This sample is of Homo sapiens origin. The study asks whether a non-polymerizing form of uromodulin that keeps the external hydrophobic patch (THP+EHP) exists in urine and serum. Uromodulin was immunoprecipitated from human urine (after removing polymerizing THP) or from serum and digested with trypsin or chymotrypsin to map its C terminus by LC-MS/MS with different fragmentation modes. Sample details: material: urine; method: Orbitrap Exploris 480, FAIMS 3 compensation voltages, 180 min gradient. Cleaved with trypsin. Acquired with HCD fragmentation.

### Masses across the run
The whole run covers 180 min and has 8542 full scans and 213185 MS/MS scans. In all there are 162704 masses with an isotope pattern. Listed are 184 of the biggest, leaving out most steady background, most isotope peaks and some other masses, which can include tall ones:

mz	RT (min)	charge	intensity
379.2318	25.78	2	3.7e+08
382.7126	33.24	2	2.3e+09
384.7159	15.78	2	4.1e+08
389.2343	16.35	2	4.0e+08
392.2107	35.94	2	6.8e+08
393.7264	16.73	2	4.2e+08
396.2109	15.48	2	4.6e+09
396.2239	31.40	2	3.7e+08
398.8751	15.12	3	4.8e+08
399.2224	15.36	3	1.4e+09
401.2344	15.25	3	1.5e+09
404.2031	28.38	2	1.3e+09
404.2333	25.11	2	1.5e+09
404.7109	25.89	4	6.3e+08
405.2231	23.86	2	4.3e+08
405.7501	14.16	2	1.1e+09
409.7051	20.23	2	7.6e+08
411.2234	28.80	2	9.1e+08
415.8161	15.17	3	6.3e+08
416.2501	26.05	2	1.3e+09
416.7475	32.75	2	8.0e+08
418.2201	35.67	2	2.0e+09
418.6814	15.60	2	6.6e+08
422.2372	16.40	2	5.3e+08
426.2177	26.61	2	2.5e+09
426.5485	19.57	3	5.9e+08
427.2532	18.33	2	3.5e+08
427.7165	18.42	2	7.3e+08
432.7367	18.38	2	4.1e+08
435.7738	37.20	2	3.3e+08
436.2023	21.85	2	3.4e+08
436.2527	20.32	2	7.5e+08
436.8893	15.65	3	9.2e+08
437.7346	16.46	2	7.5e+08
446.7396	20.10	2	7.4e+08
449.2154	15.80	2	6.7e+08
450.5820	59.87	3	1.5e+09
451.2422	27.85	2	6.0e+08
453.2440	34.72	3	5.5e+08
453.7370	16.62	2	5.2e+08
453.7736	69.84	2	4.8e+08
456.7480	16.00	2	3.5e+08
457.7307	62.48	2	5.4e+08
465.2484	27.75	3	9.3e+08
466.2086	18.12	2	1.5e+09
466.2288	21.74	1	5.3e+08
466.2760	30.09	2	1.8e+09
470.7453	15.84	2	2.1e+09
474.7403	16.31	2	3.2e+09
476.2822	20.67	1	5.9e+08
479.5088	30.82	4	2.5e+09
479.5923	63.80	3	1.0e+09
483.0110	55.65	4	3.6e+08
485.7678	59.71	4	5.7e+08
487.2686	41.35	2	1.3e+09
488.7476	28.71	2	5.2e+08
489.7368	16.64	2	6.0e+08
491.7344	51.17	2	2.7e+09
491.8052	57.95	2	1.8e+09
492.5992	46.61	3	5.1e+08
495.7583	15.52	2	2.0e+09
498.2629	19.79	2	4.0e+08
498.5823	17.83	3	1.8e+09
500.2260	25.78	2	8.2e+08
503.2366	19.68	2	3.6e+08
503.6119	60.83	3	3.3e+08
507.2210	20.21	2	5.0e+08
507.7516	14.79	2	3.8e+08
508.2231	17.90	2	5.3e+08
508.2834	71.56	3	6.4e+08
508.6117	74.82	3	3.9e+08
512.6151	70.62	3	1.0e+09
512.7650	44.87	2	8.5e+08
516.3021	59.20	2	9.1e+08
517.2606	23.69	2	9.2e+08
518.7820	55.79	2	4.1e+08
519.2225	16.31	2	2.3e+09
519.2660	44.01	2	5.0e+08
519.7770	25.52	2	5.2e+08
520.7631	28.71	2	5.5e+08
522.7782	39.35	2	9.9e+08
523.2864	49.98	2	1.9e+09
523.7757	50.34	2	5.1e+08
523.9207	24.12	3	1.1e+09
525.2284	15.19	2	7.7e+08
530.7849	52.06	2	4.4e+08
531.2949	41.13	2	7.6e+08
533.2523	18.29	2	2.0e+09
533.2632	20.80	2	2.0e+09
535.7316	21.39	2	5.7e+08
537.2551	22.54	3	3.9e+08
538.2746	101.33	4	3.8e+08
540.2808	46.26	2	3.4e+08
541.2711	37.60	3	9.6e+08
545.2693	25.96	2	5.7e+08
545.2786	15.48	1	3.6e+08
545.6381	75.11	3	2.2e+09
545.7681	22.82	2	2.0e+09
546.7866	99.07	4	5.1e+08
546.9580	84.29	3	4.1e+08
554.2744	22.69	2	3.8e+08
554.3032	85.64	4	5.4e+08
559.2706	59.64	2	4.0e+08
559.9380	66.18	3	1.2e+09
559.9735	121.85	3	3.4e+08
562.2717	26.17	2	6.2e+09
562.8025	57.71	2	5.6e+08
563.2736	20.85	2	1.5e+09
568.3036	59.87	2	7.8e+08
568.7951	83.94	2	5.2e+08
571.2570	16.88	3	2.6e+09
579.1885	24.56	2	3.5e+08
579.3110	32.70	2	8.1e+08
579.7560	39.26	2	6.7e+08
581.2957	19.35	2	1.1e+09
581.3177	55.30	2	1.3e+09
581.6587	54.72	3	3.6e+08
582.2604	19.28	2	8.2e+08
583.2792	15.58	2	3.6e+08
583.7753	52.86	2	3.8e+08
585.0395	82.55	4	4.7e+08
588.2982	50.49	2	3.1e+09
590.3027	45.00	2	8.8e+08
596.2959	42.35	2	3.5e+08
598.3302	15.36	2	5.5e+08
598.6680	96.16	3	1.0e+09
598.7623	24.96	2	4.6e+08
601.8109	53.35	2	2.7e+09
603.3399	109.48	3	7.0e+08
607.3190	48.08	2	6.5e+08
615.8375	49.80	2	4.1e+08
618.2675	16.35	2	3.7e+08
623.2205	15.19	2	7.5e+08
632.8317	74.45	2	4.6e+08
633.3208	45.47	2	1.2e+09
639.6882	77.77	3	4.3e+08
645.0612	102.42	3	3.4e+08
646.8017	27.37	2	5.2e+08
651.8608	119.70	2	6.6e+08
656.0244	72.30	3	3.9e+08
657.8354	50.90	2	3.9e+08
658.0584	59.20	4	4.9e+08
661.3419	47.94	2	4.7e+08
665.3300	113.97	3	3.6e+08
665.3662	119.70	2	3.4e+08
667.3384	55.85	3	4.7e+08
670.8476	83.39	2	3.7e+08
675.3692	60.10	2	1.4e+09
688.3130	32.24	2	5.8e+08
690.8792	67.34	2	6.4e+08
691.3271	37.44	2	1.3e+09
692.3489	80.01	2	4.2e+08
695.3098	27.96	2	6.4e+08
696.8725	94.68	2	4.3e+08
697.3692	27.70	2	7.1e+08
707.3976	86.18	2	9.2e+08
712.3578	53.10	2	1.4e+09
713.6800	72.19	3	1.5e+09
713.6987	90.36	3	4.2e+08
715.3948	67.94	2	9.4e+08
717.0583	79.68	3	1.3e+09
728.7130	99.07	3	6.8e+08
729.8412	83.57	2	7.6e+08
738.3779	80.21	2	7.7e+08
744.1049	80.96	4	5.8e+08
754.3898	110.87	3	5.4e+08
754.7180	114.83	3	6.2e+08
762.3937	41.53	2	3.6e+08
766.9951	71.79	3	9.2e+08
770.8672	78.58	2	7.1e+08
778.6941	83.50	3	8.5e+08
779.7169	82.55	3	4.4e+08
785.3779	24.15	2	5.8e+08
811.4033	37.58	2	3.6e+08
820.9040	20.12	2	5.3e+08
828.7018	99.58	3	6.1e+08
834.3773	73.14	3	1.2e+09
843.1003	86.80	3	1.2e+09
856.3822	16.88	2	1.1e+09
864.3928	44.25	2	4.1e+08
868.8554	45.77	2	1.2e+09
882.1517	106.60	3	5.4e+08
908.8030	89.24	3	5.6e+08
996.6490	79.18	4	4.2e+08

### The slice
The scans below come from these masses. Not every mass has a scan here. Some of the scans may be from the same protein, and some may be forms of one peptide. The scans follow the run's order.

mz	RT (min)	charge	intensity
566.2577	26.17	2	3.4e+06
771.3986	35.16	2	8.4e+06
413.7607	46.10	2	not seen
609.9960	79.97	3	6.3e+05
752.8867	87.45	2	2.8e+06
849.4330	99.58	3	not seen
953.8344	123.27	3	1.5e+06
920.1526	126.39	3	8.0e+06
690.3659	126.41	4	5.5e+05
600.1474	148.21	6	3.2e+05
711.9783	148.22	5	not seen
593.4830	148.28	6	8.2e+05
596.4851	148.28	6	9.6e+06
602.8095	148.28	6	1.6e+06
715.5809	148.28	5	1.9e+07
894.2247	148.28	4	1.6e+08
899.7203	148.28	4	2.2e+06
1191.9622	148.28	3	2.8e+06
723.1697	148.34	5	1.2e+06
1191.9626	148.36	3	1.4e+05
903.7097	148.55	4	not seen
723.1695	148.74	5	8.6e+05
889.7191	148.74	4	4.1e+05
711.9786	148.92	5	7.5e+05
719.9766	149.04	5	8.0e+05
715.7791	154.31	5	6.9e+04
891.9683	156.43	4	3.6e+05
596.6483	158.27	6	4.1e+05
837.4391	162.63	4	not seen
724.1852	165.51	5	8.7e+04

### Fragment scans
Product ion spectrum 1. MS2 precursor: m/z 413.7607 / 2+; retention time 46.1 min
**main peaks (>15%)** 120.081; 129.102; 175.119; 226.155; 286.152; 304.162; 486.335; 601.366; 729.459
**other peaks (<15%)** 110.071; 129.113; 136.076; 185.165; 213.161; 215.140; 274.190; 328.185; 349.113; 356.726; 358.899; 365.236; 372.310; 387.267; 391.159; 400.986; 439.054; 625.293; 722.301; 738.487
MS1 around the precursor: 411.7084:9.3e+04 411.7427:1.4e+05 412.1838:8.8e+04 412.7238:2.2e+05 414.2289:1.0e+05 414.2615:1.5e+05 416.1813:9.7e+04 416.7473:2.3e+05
Proposed peptide: PKDVLVR, confident, 99%
Protein: Immunoglobulin heavy constant alpha 1 (IGHA1, P01876) (or a close relative)
Matched peaks: 601.366: y5; 175.119: y1; 729.459: y6; 486.335: y4; 226.155: b2; 356.726: y6-NH3^2; 365.236: y6^2; 387.267: y3; 185.165: internal VL-CO; 328.185: internal DVL; 129.113: immonium R; 274.190: y2; 213.161: internal VL

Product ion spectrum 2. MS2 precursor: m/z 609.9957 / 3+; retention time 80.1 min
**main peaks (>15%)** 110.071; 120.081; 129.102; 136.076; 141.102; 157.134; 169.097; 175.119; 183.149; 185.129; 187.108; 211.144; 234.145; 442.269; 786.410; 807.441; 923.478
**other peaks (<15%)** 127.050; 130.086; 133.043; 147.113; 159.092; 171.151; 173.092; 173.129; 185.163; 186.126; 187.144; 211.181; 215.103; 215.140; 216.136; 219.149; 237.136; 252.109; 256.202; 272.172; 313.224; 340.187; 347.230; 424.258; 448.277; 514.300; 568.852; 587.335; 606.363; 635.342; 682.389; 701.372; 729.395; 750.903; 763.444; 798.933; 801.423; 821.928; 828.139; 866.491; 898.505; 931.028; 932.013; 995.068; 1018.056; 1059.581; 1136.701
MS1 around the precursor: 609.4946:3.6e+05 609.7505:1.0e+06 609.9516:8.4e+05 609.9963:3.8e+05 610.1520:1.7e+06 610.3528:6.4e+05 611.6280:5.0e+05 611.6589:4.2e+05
Proposed peptide: DVLVRW(diox)LQGSQELPR, probable, 85% / something unlisted, unlikely, 15%
Protein: Immunoglobulin heavy constant alpha 1 (IGHA1, P01876) (or a close relative)
Matched peaks: 187.108: a2; 786.410: y7; 175.119: y1; 807.441: y13^2; 159.092: immonium W; 701.372: y11^2; 215.103: b2; 272.172: y2; 798.933: y13-NH3^2; 750.903: y12^2; 801.423: b6; 729.395: y6; 514.300: y4

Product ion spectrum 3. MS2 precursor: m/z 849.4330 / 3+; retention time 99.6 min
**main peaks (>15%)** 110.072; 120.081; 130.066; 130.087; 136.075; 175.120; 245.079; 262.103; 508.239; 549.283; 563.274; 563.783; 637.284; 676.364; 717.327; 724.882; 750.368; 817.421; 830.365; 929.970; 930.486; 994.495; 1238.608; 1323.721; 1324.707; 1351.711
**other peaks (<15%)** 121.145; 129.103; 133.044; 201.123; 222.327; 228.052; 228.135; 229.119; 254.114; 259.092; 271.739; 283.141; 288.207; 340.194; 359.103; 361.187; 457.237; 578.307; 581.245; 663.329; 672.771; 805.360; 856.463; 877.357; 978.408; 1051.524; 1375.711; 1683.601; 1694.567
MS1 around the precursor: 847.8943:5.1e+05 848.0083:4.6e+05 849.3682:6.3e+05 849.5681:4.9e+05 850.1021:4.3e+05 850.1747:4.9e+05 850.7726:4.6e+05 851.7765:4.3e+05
Proposed peptide: SGNTFRPEVHLLPPPSEELALNE, probable, 90%
Protein: Immunoglobulin heavy constant alpha 1 (IGHA1, P01876) (or a close relative)
Matched peaks: 1351.711: b12; 637.284: internal PPPSEE; 994.495: b18^2; 120.081: immonium F; 110.072: immonium H; 676.364: b12^2; 563.274: b10^2; 724.882: b13^2; 508.239: internal PPPSE; 245.079: y2-NH3; 262.103: y2; 1238.608: b11; 929.970: b17^2; 1323.721: a12; 663.329: b6; 856.463: b16-H2O^2

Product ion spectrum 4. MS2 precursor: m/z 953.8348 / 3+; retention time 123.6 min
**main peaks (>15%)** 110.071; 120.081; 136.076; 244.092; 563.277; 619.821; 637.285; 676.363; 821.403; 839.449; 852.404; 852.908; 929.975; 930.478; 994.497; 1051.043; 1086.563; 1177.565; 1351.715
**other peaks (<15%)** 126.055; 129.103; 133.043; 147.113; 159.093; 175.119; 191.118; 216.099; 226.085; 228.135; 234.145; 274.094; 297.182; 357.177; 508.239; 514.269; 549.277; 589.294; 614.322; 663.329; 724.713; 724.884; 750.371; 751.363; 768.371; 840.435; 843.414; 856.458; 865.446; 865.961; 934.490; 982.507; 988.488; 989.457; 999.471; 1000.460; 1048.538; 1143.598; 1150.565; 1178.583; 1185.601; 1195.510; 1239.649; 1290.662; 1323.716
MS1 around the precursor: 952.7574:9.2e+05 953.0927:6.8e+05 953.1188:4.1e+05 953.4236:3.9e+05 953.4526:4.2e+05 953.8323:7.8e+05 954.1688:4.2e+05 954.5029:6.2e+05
Against scan 3, this peptide measures about 313.21 Da heavier. Recurring here: that scan's b6, b10^2, b12, b12^2, b13^2, b17^2 and b18^2.
Proposed peptide: SGNTFRPEVHLLPPPSEELALNELVT, probable, 90%
Protein: Immunoglobulin heavy constant alpha 1 (IGHA1, P01876) (or a close relative)
Matched peaks: 1351.715: b12; 994.497: b18^2; 120.081: immonium F; 563.277: b10^2; 110.071: immonium H; 1086.563: b20^2; 637.285: internal PPPSEE; 676.363: b12^2; 619.821: b11^2; 930.478: b17^2 iso1; 244.092: internal NE; 929.975: b17^2; 1051.043: b19^2; 357.177: internal LNE; 1323.716: a12; 228.135: internal LN; 663.329: b6; 988.488: b9; 508.239: internal PPPSE; 216.099: internal NT; 724.884: b13^2; 865.446: b16^2; 226.085: internal NE-H2O; 856.458: b16-H2O^2

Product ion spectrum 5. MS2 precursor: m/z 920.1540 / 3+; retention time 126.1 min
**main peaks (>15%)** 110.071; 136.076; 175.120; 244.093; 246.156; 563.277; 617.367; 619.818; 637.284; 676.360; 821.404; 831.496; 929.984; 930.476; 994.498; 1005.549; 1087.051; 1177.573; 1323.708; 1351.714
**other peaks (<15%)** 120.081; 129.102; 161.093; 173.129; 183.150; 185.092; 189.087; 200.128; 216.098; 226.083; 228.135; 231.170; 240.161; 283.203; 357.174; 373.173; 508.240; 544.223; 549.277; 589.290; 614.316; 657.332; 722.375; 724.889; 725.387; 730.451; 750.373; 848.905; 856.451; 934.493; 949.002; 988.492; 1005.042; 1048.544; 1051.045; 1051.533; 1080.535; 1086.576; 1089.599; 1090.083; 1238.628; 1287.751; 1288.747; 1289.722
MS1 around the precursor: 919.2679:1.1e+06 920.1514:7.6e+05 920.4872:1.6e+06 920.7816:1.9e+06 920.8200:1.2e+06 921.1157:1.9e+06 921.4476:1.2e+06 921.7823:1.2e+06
Compared with scan 4, the neutral mass is about 101.04 Da lighter. Shared peaks include scan 4's b10^2, b11^2, b12, b12^2, b13^2, b17^2, b18^2 and b19^2.
Proposed peptide: SGNTFRPEVHLLPPPSEELALNELV, probable, 90%
Protein: Immunoglobulin heavy constant alpha 1 (IGHA1, P01876) (or a close relative)
Matched peaks: 1351.714: b12; 994.498: b18^2; 563.277: b10^2; 637.284: internal PPPSEE; 619.818: b11^2; 110.071: immonium H; 676.360: b12^2; 929.984: b17^2; 120.081: immonium F; 988.492: b9; 231.170: y2; 725.387: b13^2 iso1; 1238.628: b11; 508.240: internal PPPSE; 1051.045: b19^2; 724.889: b13^2; 856.451: b16-H2O^2

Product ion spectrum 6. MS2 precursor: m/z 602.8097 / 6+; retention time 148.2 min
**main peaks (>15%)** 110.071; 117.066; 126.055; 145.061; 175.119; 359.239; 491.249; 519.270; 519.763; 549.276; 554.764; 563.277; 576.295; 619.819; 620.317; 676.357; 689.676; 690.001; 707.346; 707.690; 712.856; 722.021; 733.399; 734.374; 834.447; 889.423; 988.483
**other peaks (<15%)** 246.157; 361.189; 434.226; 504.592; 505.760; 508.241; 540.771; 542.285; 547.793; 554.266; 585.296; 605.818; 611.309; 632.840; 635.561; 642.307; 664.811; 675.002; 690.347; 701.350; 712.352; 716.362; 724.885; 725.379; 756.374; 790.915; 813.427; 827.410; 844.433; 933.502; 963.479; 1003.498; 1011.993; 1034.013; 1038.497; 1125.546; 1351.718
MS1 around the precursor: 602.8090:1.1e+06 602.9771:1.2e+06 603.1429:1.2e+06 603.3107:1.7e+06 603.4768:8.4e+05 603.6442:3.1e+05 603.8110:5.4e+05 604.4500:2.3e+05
Against scan 4, this peptide measures about 752.33 Da heavier. Recurring here: scan 4's b9, b10^2, b11^2, b12, b12^2 and b13^2.
Proposed peptide: SGNTFRPEVHLLPPPSEELALNELVTLTC(cam)LAR, carrying a calcium ion in place of two protons (+37.947 Da) at an undetermined site, probable, 90%
Protein: Immunoglobulin heavy constant alpha 1 (IGHA1, P01876) (or a close relative)
Matched peaks: 563.277: b10^2; 110.071: immonium H; 620.317: y5; 988.483: b9; 676.357: b12^2; 619.819: b11^2; 519.270: y4; 834.447: y7; 117.066: a2; 145.061: b2; 889.423: b8; 554.764: b10-NH3^2; 359.239: y3; 733.399: y6; 175.119: y1; 712.856: y12-NH3^2 iso1; 716.362: y6-NH3; 712.352: y12-NH3^2; 1351.718: b12; 1034.013: y18^2; 246.157: y2; 611.309: b11-NH3^2; 756.374: y13^2; 508.241: internal PPPSE; 933.502: y8; 813.427: b15-NH3^2; 1125.546: b10; 724.885: b13^2; 554.266: b10-H2O^2

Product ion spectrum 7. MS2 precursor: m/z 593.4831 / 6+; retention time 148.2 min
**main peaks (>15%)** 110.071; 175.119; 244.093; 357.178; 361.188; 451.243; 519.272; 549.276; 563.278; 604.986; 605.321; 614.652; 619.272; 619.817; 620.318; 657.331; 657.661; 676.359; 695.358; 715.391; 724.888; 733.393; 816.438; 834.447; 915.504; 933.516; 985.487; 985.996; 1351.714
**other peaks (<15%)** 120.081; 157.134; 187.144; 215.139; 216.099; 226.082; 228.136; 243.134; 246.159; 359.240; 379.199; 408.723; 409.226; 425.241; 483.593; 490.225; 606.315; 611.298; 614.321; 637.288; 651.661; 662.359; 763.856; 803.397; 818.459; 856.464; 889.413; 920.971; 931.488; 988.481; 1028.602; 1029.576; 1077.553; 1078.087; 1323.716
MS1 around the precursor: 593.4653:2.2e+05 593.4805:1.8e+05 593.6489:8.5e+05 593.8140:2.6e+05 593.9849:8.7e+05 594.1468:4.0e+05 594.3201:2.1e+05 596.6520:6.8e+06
Against scan 6, the neutral mass is about 55.96 Da lighter. The peaks in common include that scan's y1, y2, y3, y4, y5, y6, y7 and y8.
Proposed peptide: SGNTFRPEVHLLPPPS(-h2o)EELALNELVTLTC(cam)LAR, possible, 60% / SGNTFRPEVHLLPPPSE(-h2o)ELALNELVTLTC(cam)LAR, unlikely, 25% / something unlisted, unlikely, 15%
Localization is not certain.
Protein: Immunoglobulin heavy constant alpha 1 (IGHA1, P01876) (or a close relative)
Matched peaks for the leading candidate: 676.359: b12^2; 620.318: y5; 1351.714: b12; 816.438: y7-H2O; 563.278: b10^2; 834.447: y7; 619.817: b11^2; 657.661: b18^3 iso1; 724.888: b13^2; 657.331: b18^3; 915.504: y8-H2O; 110.071: immonium H; 519.272: y4; 985.996: b18^2 iso1; 244.093: internal NE; 715.391: y6-H2O; 361.188: internal PPPS(-h2o); 614.652: b17^3 iso1; 175.119: y1; 933.516: y8; 451.243: b12^3; 985.487: b18^2; 357.178: internal LNE; 733.393: y6; 619.272: internal PPPS(-h2o)EE; 1028.602: y9-H2O; 187.144: internal TL-CO; 988.481: b9; 215.139: internal TL; 226.082: internal NE-H2O; 228.136: internal LN; 1323.716: a12; 614.321: b17^3; 483.593: b13^3; 359.240: y3; 216.099: internal NT; 611.298: b11-NH3^2; 889.413: b8; 920.971: b17^2; 1077.553: b20^2; 120.081: immonium F; 243.134: internal EL; 408.723: y7-H2O^2; 1029.576: y9-NH3; 246.159: y2

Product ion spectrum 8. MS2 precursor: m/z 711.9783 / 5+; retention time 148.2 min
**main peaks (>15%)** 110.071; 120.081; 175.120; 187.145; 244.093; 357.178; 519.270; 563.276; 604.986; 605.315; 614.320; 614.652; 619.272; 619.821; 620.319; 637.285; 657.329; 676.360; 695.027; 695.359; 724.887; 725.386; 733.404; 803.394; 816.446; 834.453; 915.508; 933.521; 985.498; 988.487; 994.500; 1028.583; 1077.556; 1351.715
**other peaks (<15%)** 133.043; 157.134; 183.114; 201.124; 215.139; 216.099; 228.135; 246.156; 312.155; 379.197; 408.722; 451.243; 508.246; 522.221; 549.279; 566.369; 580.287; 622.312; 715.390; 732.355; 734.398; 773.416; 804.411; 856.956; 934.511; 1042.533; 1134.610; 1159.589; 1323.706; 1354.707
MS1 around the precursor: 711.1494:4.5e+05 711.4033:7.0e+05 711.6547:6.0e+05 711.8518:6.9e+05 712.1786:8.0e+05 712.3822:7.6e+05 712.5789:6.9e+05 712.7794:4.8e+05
Proposed peptide: no peptide assigned

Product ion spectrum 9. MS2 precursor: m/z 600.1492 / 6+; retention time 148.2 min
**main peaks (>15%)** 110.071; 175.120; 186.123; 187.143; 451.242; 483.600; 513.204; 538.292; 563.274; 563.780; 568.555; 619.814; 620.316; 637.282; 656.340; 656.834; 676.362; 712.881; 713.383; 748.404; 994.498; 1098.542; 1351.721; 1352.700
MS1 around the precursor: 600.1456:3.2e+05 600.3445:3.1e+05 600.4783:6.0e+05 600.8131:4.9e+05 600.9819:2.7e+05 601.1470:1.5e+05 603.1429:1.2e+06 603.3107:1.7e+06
Proposed peptide: SGNTFRPEVHLLPPPSEELALNELVTLTC(cam)LAR and a sodium ion in place of a proton (+21.982 Da), position not fixed by the fragments, possible, 40% / something unlisted, possible, 60%
Protein: Immunoglobulin heavy constant alpha 1 (IGHA1, P01876) (or a close relative), if the peptide is right
Matched peaks: 676.362: b12^2; 620.316: y5; 619.814: b11^2; 656.340: y11^2; 110.071: immonium H; 713.383: y12^2 iso1; 712.881: y12^2; 563.780: b10^2 iso1; 563.274: b10^2; 748.404: y13^2; 1351.721: b12; 994.498: b18^2; 175.120: y1; 483.600: b13^3; 637.282: internal PPPSEE; 451.242: b12^3

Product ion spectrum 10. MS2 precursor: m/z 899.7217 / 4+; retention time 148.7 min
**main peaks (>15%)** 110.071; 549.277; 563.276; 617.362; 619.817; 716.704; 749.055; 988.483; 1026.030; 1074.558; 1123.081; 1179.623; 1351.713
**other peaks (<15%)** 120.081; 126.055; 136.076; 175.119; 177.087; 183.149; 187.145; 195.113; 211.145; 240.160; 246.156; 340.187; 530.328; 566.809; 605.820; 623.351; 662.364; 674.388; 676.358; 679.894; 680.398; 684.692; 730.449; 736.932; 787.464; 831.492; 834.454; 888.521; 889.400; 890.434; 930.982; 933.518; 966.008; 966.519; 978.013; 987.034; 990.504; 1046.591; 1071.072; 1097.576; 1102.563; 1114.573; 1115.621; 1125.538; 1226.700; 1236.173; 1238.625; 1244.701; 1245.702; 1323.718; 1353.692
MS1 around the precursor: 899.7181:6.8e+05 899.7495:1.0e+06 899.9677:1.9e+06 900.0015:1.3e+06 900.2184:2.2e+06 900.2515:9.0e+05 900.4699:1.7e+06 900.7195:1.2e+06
Proposed peptide: SGNTFRPEVHLLPPPSEELALNELVTLTC(cam)LAR and a sodium ion in place of a proton (+21.982 Da), position not fixed by the fragments, possible, 40% / something unlisted, possible, 60%
Protein: Immunoglobulin heavy constant alpha 1 (IGHA1, P01876) (or a close relative), if the peptide is right
Matched peaks: 1123.081: y20^2; 563.276: b10^2; 110.071: immonium H; 619.817: b11^2; 1074.558: y19^2; 988.483: b9; 1351.713: b12; 1026.030: y18^2; 1179.623: y21^2; 676.358: b12^2; 1323.718: a12; 175.119: y1; 246.156: y2; 183.149: internal LP-CO; 1236.173: y22^2; 834.454: y7; 1125.538: b10; 1238.625: b11; 1114.573: y20-NH3^2; 211.145: internal LP; 120.081: immonium F; 933.518: y8; 1046.591: y9; 195.113: internal PP

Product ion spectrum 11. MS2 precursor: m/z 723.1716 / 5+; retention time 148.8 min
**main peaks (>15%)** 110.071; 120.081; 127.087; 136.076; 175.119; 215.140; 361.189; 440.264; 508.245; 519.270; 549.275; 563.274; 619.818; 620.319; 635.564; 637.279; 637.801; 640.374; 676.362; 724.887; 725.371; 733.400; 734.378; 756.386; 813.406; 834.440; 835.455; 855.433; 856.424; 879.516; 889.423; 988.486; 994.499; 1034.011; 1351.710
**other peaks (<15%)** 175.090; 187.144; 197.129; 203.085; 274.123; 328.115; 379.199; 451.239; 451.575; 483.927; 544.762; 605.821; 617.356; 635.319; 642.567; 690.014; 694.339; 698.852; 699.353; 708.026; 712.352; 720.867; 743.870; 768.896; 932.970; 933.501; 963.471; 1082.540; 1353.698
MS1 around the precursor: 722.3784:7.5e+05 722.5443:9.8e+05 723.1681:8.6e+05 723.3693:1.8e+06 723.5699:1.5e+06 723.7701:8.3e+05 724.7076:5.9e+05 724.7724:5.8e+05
The same neutral mass as scan 6, at another charge. A modification may sit on another residue here, which would move the fragments between the two sites. Shared peaks include that scan's b13^2, y1, y4, y5, y6, y7, y13^2 and y18^2.
Proposed peptide: SGNTFRPEVHLLPPPSEELALNELVTLTC(cam)LAR, carrying a potassium ion in place of a proton (+37.956 Da) at an undetermined site, probable, 90%
Protein: Immunoglobulin heavy constant alpha 1 (IGHA1, P01876) (or a close relative)
Matched peaks: 563.274: b10^2; 676.362: b12^2; 1351.710: b12; 620.319: y5; 619.818: b11^2; 110.071: immonium H; 988.486: b9; 834.440: y7; 637.279: internal PPPSEE; 889.423: b8; 756.386: y13^2; 994.499: b18^2; 519.270: y4; 724.887: b13^2; 120.081: immonium F; 733.400: y6; 1034.011: y18^2; 215.140: internal TL; 175.119: y1; 1353.698: y24-NH3^2; 720.867: y12^2; 1082.540: y19^2; 451.575: b12^3 iso1; 932.970: y16-H2O^2; 187.144: internal TL-CO; 379.199: internal PPPS; 197.129: internal TL-H2O; 274.123: internal C(cam)L; 451.239: b12^3; 712.352: y12-NH3^2

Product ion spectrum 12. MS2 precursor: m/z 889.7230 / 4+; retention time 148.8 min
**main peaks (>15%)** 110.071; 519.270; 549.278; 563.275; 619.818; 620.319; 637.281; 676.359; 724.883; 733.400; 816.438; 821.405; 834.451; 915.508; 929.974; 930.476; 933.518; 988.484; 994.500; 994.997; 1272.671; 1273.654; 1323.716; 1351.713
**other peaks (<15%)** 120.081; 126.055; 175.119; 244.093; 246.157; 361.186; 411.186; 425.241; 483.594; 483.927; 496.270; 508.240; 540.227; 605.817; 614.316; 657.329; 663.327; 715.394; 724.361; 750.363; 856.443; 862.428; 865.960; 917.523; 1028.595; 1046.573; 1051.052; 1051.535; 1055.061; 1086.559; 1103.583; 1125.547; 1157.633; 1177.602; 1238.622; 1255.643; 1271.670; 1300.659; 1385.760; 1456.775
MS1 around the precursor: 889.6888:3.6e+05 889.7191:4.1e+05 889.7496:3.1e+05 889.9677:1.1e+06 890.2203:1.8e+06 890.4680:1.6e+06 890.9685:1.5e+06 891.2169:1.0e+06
Compared with scan 6, the neutral mass is about 55.95 Da lighter. The peaks in common include scan 6's b13^2, y1, y2, y4, y5, y6, y7 and y8.
Proposed peptide: SGNTFRPEVHLLPPPSEELALNE(-h2o)LVTLTC(cam)LAR, likely, 80% / SGNTFRPEVHLLPPPSEELALNELVT(-h2o)LTC(cam)LAR, unlikely, 5% / something unlisted, unlikely, 15%
Localization is not certain.
Protein: Immunoglobulin heavy constant alpha 1 (IGHA1, P01876) (or a close relative)
Matched peaks for the leading candidate: 1351.713: b12; 994.997: b18^2 iso1; 834.451: y7; 563.275: b10^2; 620.319: y5; 994.500: b18^2; 637.281: internal PPPSEE; 933.518: y8; 676.359: b12^2; 110.071: immonium H; 619.818: b11^2; 816.438: y7-H2O; 930.476: b17^2 iso1; 915.508: y8-H2O; 988.484: b9; 1323.716: a12; 929.974: b17^2; 733.400: y6; 724.883: b13^2; 519.270: y4; 508.240: internal PPPSE; 1238.622: b11; 1271.670: y11; 1028.595: y9-H2O; 1086.559: b20^2; 175.119: y1; 1157.633: y10; 856.443: b16-H2O^2; 715.394: y6-H2O; 483.927: b13^3 iso1; 425.241: internal E(-h2o)LVT; 246.157: y2; 483.594: b13^3; 663.327: b6; 1051.052: b19^2; 1255.643: b23^2; 1125.547: b10; 411.186: internal PPSE; 540.227: internal PPSEE; 120.081: immonium F

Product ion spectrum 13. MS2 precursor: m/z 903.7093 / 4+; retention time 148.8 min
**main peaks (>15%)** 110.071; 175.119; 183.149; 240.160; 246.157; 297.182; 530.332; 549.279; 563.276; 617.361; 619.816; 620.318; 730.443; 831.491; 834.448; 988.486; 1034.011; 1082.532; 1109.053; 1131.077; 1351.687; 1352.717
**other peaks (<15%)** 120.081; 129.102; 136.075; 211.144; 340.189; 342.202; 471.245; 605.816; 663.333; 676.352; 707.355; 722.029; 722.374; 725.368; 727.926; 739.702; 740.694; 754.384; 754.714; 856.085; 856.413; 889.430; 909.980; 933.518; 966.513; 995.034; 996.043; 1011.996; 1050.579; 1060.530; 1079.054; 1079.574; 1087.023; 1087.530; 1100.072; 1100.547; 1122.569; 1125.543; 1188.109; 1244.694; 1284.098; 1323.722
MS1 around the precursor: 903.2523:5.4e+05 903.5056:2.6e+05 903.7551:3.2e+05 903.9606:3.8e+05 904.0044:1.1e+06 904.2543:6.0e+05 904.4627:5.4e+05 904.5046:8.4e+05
Proposed peptide: SGNTFRPEVHLLPPPSEELALNELVTLTC(cam)LAR with a calcium ion in place of two protons (+37.947 Da); the site is not settled, possible, 40% / something unlisted, possible, 60%
Protein: Immunoglobulin heavy constant alpha 1 (IGHA1, P01876) (or a close relative), if the peptide is right
Matched peaks: 563.276: b10^2; 110.071: immonium H; 620.318: y5; 619.816: b11^2; 1131.077: y20^2; 988.486: b9; 175.119: y1; 834.448: y7; 183.149: internal LP-CO; 246.157: y2; 1082.532: y19^2; 1034.011: y18^2; 856.413: b23^3 iso1; 676.352: b12^2; 889.430: b8; 120.081: immonium F; 1122.569: y20-NH3^2; 933.518: y8; 211.144: internal LP; 1125.543: b10; 856.085: b23^3; 342.202: internal ELV; 663.333: b6

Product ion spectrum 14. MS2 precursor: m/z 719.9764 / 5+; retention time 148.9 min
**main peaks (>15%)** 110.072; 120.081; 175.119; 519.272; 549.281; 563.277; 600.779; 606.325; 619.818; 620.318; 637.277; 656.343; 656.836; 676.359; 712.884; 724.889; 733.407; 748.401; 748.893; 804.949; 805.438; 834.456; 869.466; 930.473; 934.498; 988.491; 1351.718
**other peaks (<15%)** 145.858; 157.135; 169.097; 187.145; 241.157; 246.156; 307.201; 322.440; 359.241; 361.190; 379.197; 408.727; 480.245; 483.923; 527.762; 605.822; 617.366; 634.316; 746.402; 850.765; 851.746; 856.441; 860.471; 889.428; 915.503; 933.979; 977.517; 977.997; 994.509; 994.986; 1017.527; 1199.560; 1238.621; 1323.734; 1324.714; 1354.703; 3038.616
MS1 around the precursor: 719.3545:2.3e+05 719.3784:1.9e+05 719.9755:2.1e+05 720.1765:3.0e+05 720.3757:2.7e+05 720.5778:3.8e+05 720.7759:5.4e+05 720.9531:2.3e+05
Relative to scan 6, the neutral mass is about 15.97 Da lighter. The peaks in common include that scan's b13^2, y1, y2, y3, y4, y5, y6 and y7. Moved by the same mass, divided by the ion's charge: scan 6's y13^2 to 748.401.
Proposed peptide: SGNTFRPEVHLLPPPSEELALNELVTLTC(cam)LAR with a sodium ion in place of a proton (+21.982 Da) (unlocalised), probable, 90%
Protein: Immunoglobulin heavy constant alpha 1 (IGHA1, P01876) (or a close relative)
Matched peaks: 620.318: y5; 676.359: b12^2; 748.401: y13^2; 1351.718: b12; 563.277: b10^2; 619.818: b11^2; 834.456: y7; 712.884: y12^2; 804.949: y14^2; 110.072: immonium H; 724.889: b13^2; 519.272: y4; 656.343: y11^2; 988.491: b9; 175.119: y1; 869.466: y15^2; 120.081: immonium F; 733.407: y6; 246.156: y2; 994.509: b18^2; 933.979: y16^2; 379.197: internal PPPS; 889.428: b8; 977.517: y17^2; 408.727: y7-H2O^2; 860.471: y15-H2O^2; 359.241: y3; 1017.527: y18-NH3^2; 856.441: b16-H2O^2; 850.765: b23^3; 1238.621: b11; 915.503: y8-H2O

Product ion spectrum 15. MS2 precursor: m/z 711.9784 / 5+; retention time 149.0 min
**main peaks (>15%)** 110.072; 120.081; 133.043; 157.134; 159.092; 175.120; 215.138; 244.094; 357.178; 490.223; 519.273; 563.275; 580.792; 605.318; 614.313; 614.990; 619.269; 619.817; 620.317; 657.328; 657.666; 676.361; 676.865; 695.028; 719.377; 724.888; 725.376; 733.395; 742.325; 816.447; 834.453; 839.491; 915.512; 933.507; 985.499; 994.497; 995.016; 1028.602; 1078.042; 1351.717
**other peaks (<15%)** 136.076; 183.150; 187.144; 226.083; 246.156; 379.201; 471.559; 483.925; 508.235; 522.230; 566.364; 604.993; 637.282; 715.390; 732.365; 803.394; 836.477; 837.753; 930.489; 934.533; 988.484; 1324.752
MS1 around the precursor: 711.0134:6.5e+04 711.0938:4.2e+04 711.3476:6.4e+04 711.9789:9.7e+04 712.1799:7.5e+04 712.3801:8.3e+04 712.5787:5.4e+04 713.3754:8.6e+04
Proposed peptide: no reliable match

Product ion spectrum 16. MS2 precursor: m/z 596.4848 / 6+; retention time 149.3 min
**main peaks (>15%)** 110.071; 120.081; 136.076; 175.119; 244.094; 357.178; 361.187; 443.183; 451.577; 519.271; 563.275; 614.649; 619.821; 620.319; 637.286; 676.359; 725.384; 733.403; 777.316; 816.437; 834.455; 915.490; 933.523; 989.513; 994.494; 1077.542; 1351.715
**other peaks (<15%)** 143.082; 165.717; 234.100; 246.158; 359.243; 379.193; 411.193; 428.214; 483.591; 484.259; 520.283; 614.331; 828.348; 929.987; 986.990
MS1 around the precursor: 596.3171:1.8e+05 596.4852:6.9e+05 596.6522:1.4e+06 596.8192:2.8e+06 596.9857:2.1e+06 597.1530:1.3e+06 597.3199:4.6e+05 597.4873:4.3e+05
Relative to scan 14, the neutral mass is about 21.98 Da lighter. Shared peaks include scan 14's b18^2, y1, y2, y3, y4, y5, y6 and y7.
Proposed peptide: SGNTFRPEVHLLPPPSEELALNELVTLTC(cam)LAR, probable, 90%
Protein: Immunoglobulin heavy constant alpha 1 (IGHA1, P01876) (or a close relative)
Matched peaks: 676.359: b12^2; 620.319: y5; 834.455: y7; 1351.715: b12; 619.821: b11^2; 933.523: y8; 563.275: b10^2; 637.286: internal PPPSEE; 519.271: y4; 120.081: immonium F; 994.494: b18^2; 244.094: internal NE; 733.403: y6; 175.119: y1; 357.178: internal LNE; 110.071: immonium H; 1077.542: b20-H2O^2; 816.437: y7-H2O; 929.987: b17^2; 246.158: y2; 428.214: internal ALNE; 483.591: b13^3; 359.243: y3

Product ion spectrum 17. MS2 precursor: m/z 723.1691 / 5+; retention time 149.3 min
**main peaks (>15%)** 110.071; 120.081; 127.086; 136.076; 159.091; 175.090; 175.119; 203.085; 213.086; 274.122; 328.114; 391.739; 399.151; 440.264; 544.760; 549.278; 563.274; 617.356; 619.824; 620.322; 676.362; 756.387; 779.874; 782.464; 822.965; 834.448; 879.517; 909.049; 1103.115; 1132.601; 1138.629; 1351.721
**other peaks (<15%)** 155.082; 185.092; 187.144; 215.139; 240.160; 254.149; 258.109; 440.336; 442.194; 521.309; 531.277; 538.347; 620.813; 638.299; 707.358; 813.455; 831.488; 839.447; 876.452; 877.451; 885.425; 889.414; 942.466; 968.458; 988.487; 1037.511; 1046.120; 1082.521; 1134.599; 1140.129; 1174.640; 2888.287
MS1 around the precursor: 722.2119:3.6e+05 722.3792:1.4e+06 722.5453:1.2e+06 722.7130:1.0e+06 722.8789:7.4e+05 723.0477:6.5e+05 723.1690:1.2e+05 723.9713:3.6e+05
Proposed peptide: SGNTFRPEVHLLPPPSEELALNELVTLTC(cam)LAR plus a calcium ion in place of two protons (+37.947 Da), site not determined, possible, 40% / something unlisted, possible, 60%
Protein: Immunoglobulin heavy constant alpha 1 (IGHA1, P01876) (or a close relative), if the peptide is right
Matched peaks: 620.322: y5; 563.274: b10^2; 175.119: y1; 120.081: immonium F; 676.362: b12^2; 619.824: b11^2; 110.071: immonium H; 834.448: y7; 1351.721: b12; 756.387: y13^2; 988.487: b9; 1082.521: y19^2; 877.451: y15^2; 889.414: b8; 1134.599: b21-NH3^2

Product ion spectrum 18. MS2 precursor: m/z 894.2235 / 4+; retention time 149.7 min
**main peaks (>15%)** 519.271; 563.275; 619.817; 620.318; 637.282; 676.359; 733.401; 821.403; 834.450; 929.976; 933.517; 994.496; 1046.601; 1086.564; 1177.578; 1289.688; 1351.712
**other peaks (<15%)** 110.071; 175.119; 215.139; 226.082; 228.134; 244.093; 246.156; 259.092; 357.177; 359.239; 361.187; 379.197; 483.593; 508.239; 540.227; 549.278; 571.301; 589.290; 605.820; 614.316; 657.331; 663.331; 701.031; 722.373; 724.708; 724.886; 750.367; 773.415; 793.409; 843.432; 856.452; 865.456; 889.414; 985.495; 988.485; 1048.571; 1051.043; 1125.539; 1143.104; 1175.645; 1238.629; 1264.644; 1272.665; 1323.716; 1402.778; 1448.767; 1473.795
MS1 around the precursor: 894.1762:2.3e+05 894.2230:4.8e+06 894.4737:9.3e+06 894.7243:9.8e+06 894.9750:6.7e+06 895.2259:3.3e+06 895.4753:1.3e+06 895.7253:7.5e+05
The same neutral mass as scan 16, in a different charge state and at about the same time. The peaks in common include that scan's y1, y2, y3, y4, y5, y6, y7 and y8.
Proposed peptide: SGNTFRPEVHLLPPPSEELALNELVTLTC(cam)LAR, confident, 99%
Protein: Immunoglobulin heavy constant alpha 1 (IGHA1, P01876) (or a close relative)
Matched peaks: 1351.712: b12; 834.450: y7; 994.496: b18^2; 933.517: y8; 620.318: y5; 1046.601: y9; 676.359: b12^2; 637.282: internal PPPSEE; 563.275: b10^2; 733.401: y6; 619.817: b11^2; 1289.688: y11; 1086.564: b20^2; 929.976: b17^2; 519.271: y4; 1175.645: y10; 1051.043: b19^2; 175.119: y1; 1323.716: a12; 244.093: internal NE; 724.886: b13^2; 357.177: internal LNE; 508.239: internal PPPSE; 988.485: b9; 110.071: immonium H; 246.156: y2; 1238.629: b11; 865.456: b16^2; 856.452: b16-H2O^2; 1264.644: b23^2; 1402.778: y12; 228.134: internal LN; 226.082: internal NE-H2O; 483.593: b13^3; 1143.104: b21^2; 889.414: b8; 1448.767: b13; 773.415: b14^2; 540.227: internal PPSEE; 1125.539: b10; 843.432: b23^3; 259.092: internal EE; 359.239: y3; 215.139: internal TL; 1272.665: y11-NH3; 379.197: internal PPPS; 724.708: b20^3; 701.031: b19^3; 985.495: b18-H2O^2

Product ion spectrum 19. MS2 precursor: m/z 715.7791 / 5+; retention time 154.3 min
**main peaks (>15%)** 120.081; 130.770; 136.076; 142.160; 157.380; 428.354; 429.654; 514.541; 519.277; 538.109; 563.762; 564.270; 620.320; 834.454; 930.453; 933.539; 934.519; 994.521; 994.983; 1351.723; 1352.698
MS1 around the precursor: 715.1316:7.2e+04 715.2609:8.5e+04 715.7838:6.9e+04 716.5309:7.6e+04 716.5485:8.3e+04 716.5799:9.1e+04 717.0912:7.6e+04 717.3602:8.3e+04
Against scan 16, this peptide measures about 0.99 Da heavier. The peaks in common include scan 16's y4, y5 and y7. Moved by the same mass, divided by the ion's charge: that scan's b10^2 to 563.762, b12 to 1352.698, b18^2 to 994.983.
Proposed peptide: SGN(deam)TFRPEVHLLPPPSEELALNELVTLTC(cam)LAR, possible, 50% / something unlisted, possible, 50%
Protein: Immunoglobulin heavy constant alpha 1 (IGHA1, P01876) (or a close relative), if the peptide is right
Matched peaks: 620.320: y5; 834.454: y7; 120.081: immonium F; 1352.698: b12; 994.983: b18^2; 563.762: b10^2; 930.453: b17^2; 519.277: y4

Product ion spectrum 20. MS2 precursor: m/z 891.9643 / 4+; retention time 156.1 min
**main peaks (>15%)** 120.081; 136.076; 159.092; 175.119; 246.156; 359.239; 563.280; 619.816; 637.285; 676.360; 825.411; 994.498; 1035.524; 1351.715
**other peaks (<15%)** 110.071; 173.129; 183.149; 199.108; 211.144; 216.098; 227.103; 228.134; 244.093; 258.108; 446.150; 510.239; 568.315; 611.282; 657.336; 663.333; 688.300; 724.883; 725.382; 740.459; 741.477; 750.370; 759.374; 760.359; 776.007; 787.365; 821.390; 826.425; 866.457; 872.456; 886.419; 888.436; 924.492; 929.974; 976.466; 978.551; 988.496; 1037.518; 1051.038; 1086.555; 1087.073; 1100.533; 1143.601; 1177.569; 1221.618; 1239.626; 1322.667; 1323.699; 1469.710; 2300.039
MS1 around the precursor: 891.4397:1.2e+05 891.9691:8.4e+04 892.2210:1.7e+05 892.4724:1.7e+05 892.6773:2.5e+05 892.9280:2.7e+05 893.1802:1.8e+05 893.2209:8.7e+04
Against scan 18, this peptide measures about 9.04 Da lighter. The peaks in common include that scan's b13^2, b17^2, b18^2, b19^2, b20^2, y1, y2 and y3. Shifted by that mass: scan 18's y4 to 510.239, y5 to 611.282, y7 to 825.411, y8 to 924.492.
Proposed peptide: SGNTFRPEVHLLPPPSEELALNELVTLTC(triox)LAR, probable, 90%
Protein: Immunoglobulin heavy constant alpha 1 (IGHA1, P01876) (or a close relative)
Matched peaks: 246.156: y2; 175.119: y1; 1351.715: b12; 994.498: b18^2; 563.280: b10^2; 676.360: b12^2; 359.239: y3; 120.081: immonium F; 825.411: y7; 637.285: internal PPPSEE; 619.816: b11^2; 725.382: b13^2 iso1; 1086.555: b20^2; 510.239: y4; 110.071: immonium H; 227.103: internal PE; 929.974: b17^2; 1221.618: b11-NH3; 724.883: b13^2; 244.093: internal NE; 924.492: y8; 663.333: b6; 760.359: b7; 183.149: internal LP-CO; 1051.038: b19^2; 199.108: internal PE-CO; 988.496: b9; 211.144: internal LP; 216.098: internal NT; 611.282: y5; 228.134: internal LN

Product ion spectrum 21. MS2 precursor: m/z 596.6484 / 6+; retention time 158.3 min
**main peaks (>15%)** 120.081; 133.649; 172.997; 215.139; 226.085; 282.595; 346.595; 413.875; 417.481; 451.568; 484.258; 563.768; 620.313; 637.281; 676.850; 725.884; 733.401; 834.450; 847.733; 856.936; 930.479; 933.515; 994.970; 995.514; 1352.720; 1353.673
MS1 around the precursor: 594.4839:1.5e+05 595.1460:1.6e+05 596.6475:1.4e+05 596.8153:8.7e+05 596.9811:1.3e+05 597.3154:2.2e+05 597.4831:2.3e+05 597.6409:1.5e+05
Relative to scan 16, the neutral mass is about 0.98 Da heavier. Shared peaks include scan 16's y5, y6, y7 and y8. Shifted by that mass, divided by the ion's charge: that scan's b10^2 to 563.768, b12^2 to 676.850, b17^2 to 930.479.
Proposed peptide: SGN(deam)TFRPEVHLLPPPSEELALNELVTLTC(cam)LAR, likely, 75% / something unlisted, unlikely, 25%
Protein: Immunoglobulin heavy constant alpha 1 (IGHA1, P01876) (or a close relative), if the peptide is right
Matched peaks: 620.313: y5; 676.850: b12^2; 834.450: y7; 563.768: b10^2; 120.081: immonium F; 451.568: b12^3; 933.515: y8; 856.936: b16-H2O^2; 733.401: y6; 215.139: internal TL; 930.479: b17^2; 413.875: b11^3; 637.281: internal PPPSEE

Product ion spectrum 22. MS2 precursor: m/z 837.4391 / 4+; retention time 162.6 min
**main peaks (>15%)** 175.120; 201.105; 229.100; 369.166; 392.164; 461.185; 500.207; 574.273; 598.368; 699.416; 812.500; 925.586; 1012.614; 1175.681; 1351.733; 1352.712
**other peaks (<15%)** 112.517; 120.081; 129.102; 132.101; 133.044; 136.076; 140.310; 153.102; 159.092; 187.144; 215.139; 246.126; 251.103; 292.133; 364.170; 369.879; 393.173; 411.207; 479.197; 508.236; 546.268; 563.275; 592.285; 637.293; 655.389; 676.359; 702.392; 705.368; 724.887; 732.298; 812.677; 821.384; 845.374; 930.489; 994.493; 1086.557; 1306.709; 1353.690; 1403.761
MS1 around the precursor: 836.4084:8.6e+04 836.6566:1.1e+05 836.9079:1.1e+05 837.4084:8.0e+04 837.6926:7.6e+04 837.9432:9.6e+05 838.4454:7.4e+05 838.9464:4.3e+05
Compared with scan 18, this peptide measures about 227.14 Da lighter. The peaks in common include scan 18's b10^2, b12^2, b13^2, b18^2 and b20^2. Shifted by that mass: that scan's y3 to 132.101 (y1 here), y4 to 292.133 (y2 here), y5 to 393.173 (y3 here).
Proposed peptide: SGNTFRPEVHLLPPPSEELALNELVTLTC(cam)L, probable, 90%
Protein: Immunoglobulin heavy constant alpha 1 (IGHA1, P01876) (or a close relative)
Matched peaks: 994.493: b18^2; 676.359: b12^2; 292.133: y2; 393.173: y3; 120.081: immonium F; 1086.557: b20^2; 563.275: b10^2; 724.887: b13^2; 930.489: y8-H2O; 133.044: immonium C(cam); 132.101: y1

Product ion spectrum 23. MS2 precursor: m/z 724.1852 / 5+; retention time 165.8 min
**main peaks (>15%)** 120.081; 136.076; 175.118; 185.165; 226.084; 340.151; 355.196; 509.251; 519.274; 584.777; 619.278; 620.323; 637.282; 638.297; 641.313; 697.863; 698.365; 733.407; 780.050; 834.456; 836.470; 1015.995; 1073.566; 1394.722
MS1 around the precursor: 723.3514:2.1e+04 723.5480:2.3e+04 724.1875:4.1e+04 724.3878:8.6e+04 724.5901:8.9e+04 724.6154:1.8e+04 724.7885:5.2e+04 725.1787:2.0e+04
Proposed peptide: unassigned

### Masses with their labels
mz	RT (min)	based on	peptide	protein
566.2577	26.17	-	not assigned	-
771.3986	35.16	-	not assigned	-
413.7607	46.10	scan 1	PKDVLVR	IGHA1 (or a close relative)
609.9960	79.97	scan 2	DVLVRW(diox)LQGSQELPR	IGHA1 (or a close relative)
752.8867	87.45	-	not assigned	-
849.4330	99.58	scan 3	SGNTFRPEVHLLPPPSEELALNE	IGHA1 (or a close relative)
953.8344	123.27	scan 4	SGNTFRPEVHLLPPPSEELALNELVT	IGHA1 (or a close relative)
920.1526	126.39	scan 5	SGNTFRPEVHLLPPPSEELALNELV	IGHA1 (or a close relative)
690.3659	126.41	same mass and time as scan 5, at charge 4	SGNTFRPEVHLLPPPSEELALNELV	IGHA1 (or a close relative)
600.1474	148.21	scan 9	SGNTFRPEVHLLPPPSEELALNELVTLTC(cam)LAR with a sodium ion in place of a proton (+21.982 Da); the site is not settled (only a guess)	IGHA1 (or a close relative), if the peptide is right
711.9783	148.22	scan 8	not assigned	-
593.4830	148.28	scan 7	SGNTFRPEVHLLPPPS(-h2o)EELALNELVTLTC(cam)LAR (site uncertain)	IGHA1 (or a close relative)
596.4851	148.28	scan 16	SGNTFRPEVHLLPPPSEELALNELVTLTC(cam)LAR	IGHA1 (or a close relative)
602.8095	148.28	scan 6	SGNTFRPEVHLLPPPSEELALNELVTLTC(cam)LAR, carrying a calcium ion in place of two protons (+37.947 Da) at an undetermined site	IGHA1 (or a close relative)
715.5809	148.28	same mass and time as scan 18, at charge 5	SGNTFRPEVHLLPPPSEELALNELVTLTC(cam)LAR	IGHA1 (or a close relative)
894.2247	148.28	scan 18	SGNTFRPEVHLLPPPSEELALNELVTLTC(cam)LAR	IGHA1 (or a close relative)
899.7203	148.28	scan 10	SGNTFRPEVHLLPPPSEELALNELVTLTC(cam)LAR and a sodium ion in place of a proton (+21.982 Da), position not fixed by the fragments (only a guess)	IGHA1 (or a close relative), if the peptide is right
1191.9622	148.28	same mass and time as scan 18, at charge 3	SGNTFRPEVHLLPPPSEELALNELVTLTC(cam)LAR	IGHA1 (or a close relative)
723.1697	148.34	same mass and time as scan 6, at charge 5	SGNTFRPEVHLLPPPSEELALNELVTLTC(cam)LAR with a calcium ion in place of two protons (+37.947 Da); the site is not settled	IGHA1 (or a close relative)
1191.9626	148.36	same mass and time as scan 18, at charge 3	SGNTFRPEVHLLPPPSEELALNELVTLTC(cam)LAR	IGHA1 (or a close relative)
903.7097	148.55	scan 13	SGNTFRPEVHLLPPPSEELALNELVTLTC(cam)LAR plus a calcium ion in place of two protons (+37.947 Da), site not determined (only a guess)	IGHA1 (or a close relative), if the peptide is right
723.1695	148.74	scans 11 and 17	SGNTFRPEVHLLPPPSEELALNELVTLTC(cam)LAR with a potassium ion in place of a proton (+37.956 Da); the site is not settled	IGHA1 (or a close relative)
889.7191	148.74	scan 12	SGNTFRPEVHLLPPPSEELALNE(-h2o)LVTLTC(cam)LAR (site uncertain)	IGHA1 (or a close relative)
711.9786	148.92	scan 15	not assigned	-
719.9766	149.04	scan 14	SGNTFRPEVHLLPPPSEELALNELVTLTC(cam)LAR and a sodium ion in place of a proton (+21.982 Da), position not fixed by the fragments	IGHA1 (or a close relative)
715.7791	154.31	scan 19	SGN(deam)TFRPEVHLLPPPSEELALNELVTLTC(cam)LAR (uncertain)	IGHA1 (or a close relative), if the peptide is right
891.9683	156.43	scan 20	SGNTFRPEVHLLPPPSEELALNELVTLTC(triox)LAR	IGHA1 (or a close relative)
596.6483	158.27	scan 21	SGN(deam)TFRPEVHLLPPPSEELALNELVTLTC(cam)LAR (uncertain)	IGHA1 (or a close relative), if the peptide is right
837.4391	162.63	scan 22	SGNTFRPEVHLLPPPSEELALNELVTLTC(cam)L	IGHA1 (or a close relative)
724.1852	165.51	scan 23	not assigned	-

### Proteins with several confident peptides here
- Scans 1, 2, 3, 4, 5, 6, 7, 11, 12, 14, 16, 18, 20 and 22: 7 peptides of Immunoglobulin heavy constant alpha 1 (IGHA1, P01876). These scans cover residues 222-253 and 257-273 of its 398 residues. Each could also come from a close relative. Scans 9, 10, 13, 17, 19 and 21 may belong here too.